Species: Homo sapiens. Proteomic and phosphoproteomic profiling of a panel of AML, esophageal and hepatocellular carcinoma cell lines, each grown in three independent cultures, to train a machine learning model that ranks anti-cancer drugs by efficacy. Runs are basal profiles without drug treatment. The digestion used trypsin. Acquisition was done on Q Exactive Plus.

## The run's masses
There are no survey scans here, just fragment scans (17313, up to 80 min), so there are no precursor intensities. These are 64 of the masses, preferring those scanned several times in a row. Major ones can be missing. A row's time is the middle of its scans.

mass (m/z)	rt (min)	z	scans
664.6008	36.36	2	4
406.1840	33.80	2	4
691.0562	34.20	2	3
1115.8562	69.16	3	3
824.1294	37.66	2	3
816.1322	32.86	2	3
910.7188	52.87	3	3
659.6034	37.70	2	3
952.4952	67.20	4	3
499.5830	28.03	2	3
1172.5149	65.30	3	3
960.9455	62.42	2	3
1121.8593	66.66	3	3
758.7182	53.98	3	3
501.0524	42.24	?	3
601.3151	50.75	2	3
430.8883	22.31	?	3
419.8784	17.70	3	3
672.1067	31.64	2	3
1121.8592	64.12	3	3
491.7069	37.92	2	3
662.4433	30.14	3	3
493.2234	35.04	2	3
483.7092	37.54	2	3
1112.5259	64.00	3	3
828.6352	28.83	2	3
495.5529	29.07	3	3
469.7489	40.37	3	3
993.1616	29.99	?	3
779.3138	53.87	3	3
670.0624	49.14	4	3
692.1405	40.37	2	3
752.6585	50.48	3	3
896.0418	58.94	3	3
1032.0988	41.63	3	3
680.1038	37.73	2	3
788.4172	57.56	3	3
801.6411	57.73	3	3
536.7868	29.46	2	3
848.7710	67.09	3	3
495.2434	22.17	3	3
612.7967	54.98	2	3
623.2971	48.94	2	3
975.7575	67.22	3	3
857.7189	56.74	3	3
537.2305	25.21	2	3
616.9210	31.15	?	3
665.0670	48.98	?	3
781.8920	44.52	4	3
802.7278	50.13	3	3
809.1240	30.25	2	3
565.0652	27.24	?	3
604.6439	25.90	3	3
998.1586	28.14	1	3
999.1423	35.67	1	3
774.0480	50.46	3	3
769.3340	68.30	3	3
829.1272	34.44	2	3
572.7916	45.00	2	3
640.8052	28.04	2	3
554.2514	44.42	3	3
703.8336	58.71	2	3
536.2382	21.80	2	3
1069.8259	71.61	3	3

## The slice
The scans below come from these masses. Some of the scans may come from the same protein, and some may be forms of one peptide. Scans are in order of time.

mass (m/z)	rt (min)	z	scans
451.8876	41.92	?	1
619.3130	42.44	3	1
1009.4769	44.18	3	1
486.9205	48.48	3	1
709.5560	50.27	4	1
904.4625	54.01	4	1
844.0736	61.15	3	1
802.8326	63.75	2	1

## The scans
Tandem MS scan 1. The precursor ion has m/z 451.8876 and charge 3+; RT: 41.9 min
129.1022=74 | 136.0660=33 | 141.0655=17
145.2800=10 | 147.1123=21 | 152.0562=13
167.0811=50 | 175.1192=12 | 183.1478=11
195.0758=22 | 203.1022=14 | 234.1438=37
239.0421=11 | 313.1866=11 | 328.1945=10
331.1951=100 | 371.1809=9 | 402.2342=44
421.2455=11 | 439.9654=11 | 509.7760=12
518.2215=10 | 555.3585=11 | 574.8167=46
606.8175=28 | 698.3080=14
What each peak is: 331.1951 is y3, 129.1022 is y1-H2O, 402.2342 is y4, 234.1438 is y2, 147.1123 is y1, 141.0655 is b2-H3PO4, 509.7760 is y9(2+), 313.1866 is y3-H2O, 239.0421 is b2, 371.1809 is b7-H3PO4(2+)
Assignment: AS(ph)PIKM(ox)DLAPSK
Posterior probability: 99%
Protein: Microtubule-associated protein 4 (MAP4, P27816)

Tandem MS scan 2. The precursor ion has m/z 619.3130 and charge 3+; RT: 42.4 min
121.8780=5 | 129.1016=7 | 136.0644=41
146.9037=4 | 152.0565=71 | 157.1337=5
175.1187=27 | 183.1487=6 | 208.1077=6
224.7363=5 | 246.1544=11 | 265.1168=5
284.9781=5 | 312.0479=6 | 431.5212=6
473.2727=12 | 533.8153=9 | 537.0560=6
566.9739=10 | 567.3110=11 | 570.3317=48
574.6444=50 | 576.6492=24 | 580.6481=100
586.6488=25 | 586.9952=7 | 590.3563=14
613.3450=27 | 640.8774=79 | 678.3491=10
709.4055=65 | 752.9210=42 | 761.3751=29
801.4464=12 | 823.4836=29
What each peak is: 640.8774 is y11(2+), 709.4055 is y12(2+), 752.9210 is y13(2+), 823.4836 is y7, 175.1187 is y1, 613.3450 is y5, 586.6488 is precursor-H3PO4(3+), 590.3563 is y10(2+), 801.4464 is y14(2+), 533.8153 is y9(2+)
Assignment: SS(ph)PSHTISRPIPMPIR
Posterior probability: 70%
Alternative assignments: S(ph)SPSHTISRPIPMPIR (prob. 25%)
Too few site-determining ions to place the modification firmly.
Protein: Dystrobrevin alpha (DTNA, Q9Y4J8)

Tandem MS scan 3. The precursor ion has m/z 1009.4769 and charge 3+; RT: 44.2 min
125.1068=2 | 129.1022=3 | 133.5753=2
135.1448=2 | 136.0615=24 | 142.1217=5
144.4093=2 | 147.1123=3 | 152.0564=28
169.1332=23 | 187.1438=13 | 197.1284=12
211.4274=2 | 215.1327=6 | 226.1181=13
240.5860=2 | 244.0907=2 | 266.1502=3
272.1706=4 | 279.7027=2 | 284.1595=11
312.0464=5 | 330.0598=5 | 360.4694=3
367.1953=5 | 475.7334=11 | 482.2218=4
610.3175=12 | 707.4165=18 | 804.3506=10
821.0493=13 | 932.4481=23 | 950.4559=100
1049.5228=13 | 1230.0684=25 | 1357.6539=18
What each peak is: 950.4559 is y8, 932.4481 is y8-H2O, 1049.5228 is y9, 187.1438 is a2, 226.1181 is int PQ, 197.1284 is b2-H2O, 610.3175 is y5, 284.1595 is int PVS, 475.7334 is y8(2+), 367.1953 is y3, 482.2218 is y4, 266.1502 is int PVS-H2O, 147.1123 is y1, 129.1022 is y1-H2O, 244.0907 is int QD
Assignment: LTPVSLSNS(ph)PIKGADC(cam)QEVPQDKDGYK
Posterior probability: 35%
Alternative assignments: LTPVS(ph)LSNSPIKGADC(cam)QEVPQDKDGYK (prob. 10%); LTPVSLS(ph)NSPIKGADC(cam)QEVPQDKDGYK (prob. 10%)
Too few site-determining ions to place the modification firmly.
Protein: Transcriptional regulator ATRX (ATRX, P46100), if the peptide is right

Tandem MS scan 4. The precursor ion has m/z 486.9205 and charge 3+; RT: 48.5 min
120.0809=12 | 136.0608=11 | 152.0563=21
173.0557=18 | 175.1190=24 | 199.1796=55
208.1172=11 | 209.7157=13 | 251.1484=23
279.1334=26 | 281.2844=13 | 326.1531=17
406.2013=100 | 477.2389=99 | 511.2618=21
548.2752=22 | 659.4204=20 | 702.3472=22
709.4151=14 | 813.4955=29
What each peak is: 406.2013 is y4, 477.2389 is y5, 199.1796 is a2, 813.4955 is b8-H3PO4, 175.1190 is y1, 251.1484 is int LH, 548.2752 is y6, 702.3472 is y8, 511.2618 is y11-H3PO4(2+), 659.4204 is b6-H3PO4
Assignment: LLLHLS(ph)PGAAGSSR
Posterior probability: 90%
Protein: Zinc finger transcription factor Trps1 (TRPS1, Q9UHF7)

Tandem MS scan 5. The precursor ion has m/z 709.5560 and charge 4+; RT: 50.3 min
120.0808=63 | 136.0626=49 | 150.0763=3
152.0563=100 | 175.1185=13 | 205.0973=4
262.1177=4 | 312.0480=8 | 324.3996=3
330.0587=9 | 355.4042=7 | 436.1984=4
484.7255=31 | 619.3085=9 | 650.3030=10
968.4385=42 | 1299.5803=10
What each peak is: 120.0808 is immonium F, 968.4385 is y8, 484.7255 is y8(2+), 175.1185 is y1, 650.3030 is y11(2+), 1299.5803 is y11, 619.3085 is y5, 436.1984 is y7(2+), 205.0973 is int GF, 262.1177 is int FN
Assignment: AGFNYES(ph)PSKGGNFPSFPHDEVTDR
Posterior probability: 40%
Alternative assignments: AGFNY(ph)ESPSKGGNFPSFPHDEVTDR (prob. 10%); AGFNYESPS(ph)KGGNFPSFPHDEVTDR (prob. 10%)
Too few site-determining ions to place the modification firmly.
Protein: Zinc finger transcription factor Trps1 (TRPS1, Q9UHF7), if the peptide is right

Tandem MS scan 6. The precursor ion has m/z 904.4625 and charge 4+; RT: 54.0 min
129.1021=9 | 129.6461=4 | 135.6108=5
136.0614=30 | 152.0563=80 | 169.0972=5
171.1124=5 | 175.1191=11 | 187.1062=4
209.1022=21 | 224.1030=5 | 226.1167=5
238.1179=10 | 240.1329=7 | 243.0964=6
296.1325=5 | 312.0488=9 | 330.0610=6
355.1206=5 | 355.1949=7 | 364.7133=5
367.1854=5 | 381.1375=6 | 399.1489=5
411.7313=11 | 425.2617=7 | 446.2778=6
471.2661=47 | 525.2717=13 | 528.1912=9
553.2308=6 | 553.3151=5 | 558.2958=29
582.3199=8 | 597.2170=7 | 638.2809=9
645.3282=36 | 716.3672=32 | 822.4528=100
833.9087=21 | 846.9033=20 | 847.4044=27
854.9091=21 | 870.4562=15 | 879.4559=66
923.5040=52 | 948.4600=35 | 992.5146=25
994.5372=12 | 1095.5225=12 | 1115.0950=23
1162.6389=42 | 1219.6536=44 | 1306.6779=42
What each peak is: 822.4528 is y7, 879.4559 is b19-H3PO4(2+), 923.5040 is y8, 1219.6536 is b13, 1162.6389 is y11, 1306.6779 is y13, 645.3282 is y13-NH3(2+), 992.5146 is b10, 1115.0950 is y23(2+), 209.1022 is b2, 525.2717 is b11(2+), 994.5372 is y9, 175.1191 is y1, 411.7313 is y7(2+), 638.2809 is b7, 355.1949 is int PTGV, 425.2617 is y3, 240.1329 is int PAA, 553.3151 is y4, 169.0972 is int PA, 226.1167 is int GPA, 367.1854 is b8-H2O(2+), 296.1325 is b3, 171.1124 is int LG, 187.1062 is int VS
Assignment: AHSSPASLQLGAVS(ph)PGTLTPTGVVSGPAATPTAQHLR
Posterior probability: 80%
Protein: Transcriptional coactivator YAP1 (YAP1, P46937), if the peptide is right

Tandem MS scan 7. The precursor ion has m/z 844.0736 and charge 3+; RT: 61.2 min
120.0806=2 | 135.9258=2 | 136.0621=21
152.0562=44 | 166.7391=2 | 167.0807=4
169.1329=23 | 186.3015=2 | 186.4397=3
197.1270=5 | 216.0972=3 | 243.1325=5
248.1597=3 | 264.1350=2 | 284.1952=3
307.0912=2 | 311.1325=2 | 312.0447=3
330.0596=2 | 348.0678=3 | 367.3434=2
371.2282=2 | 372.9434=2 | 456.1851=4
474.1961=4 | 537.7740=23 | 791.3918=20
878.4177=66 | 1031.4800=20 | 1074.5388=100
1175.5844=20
What each peak is: 1074.5388 is y10, 878.4177 is y8, 169.1329 is int PV-CO, 537.7740 is y10(2+), 1175.5844 is y11, 791.3918 is y7, 1031.4800 is b11-H3PO4, 197.1270 is int PV, 474.1961 is b5-H3PO4, 284.1952 is int LGL, 248.1597 is y2, 371.2282 is int SLGL, 311.1325 is b4-H3PO4
Assignment: GS(ph)PSYTQASLGLLTPVSGTQEQTK
Posterior probability: 55%
Alternative assignments: GSPS(ph)YTQASLGLLTPVSGTQEQTK (prob. 15%); GSPSYTQAS(ph)LGLLTPVSGTQEQTK (prob. 10%)
Too few site-determining ions to place the modification firmly.
Protein: Zinc finger transcription factor Trps1 (TRPS1, Q9UHF7)

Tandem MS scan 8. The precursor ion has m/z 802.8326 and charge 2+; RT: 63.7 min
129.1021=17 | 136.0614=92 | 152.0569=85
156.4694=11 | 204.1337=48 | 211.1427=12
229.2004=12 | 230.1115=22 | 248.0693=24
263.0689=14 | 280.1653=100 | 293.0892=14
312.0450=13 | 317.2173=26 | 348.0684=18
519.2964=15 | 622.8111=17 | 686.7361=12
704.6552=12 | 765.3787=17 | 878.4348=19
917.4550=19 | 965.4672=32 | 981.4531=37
What each peak is: 204.1337 is y2, 965.4672 is y9, 317.2173 is y3, 878.4348 is y8, 129.1021 is y1-H2O, 622.8111 is y12-H3PO4(2+), 519.2964 is y5, 263.0689 is b2
Assignment: DM(ox)S(ph)PLSETEMALGK
Posterior probability: 90%
Protein: Microtubule-associated protein 4 (MAP4, P27816)

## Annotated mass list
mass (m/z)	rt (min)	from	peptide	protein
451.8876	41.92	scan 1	AS(ph)PIKM(ox)DLAPSK	MAP4
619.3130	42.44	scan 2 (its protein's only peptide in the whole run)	SS(ph)PSHTISRPIPMPIR (site uncertain)	DTNA (rests on one peptide)
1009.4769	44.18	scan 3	LTPVSLSNS(ph)PIKGADC(cam)QEVPQDKDGYK (only a guess)	ATRX, if the peptide is right
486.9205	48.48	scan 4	LLLHLS(ph)PGAAGSSR	TRPS1
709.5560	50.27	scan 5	AGFNYES(ph)PSKGGNFPSFPHDEVTDR (only a guess)	TRPS1, if the peptide is right
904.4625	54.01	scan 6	AHSSPASLQLGAVS(ph)PGTLTPTGVVSGPAATPTAQHLR (uncertain)	YAP1, if the peptide is right
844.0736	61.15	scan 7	GS(ph)PSYTQASLGLLTPVSGTQEQTK (site uncertain)	TRPS1
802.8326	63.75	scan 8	DM(ox)S(ph)PLSETEMALGK	MAP4

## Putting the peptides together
- Scans 1 and 8: 2 peptides of Microtubule-associated protein 4 (MAP4, P27816). These scans cover residues 357-368 and 505-518 of its 1152 residues.
- Scans 4 and 7: 2 peptides of Zinc finger transcription factor Trps1 (TRPS1, Q9UHF7). These scans cover residues 598-611 and 802-825 of its 1281 residues. Scan 5 may belong here too.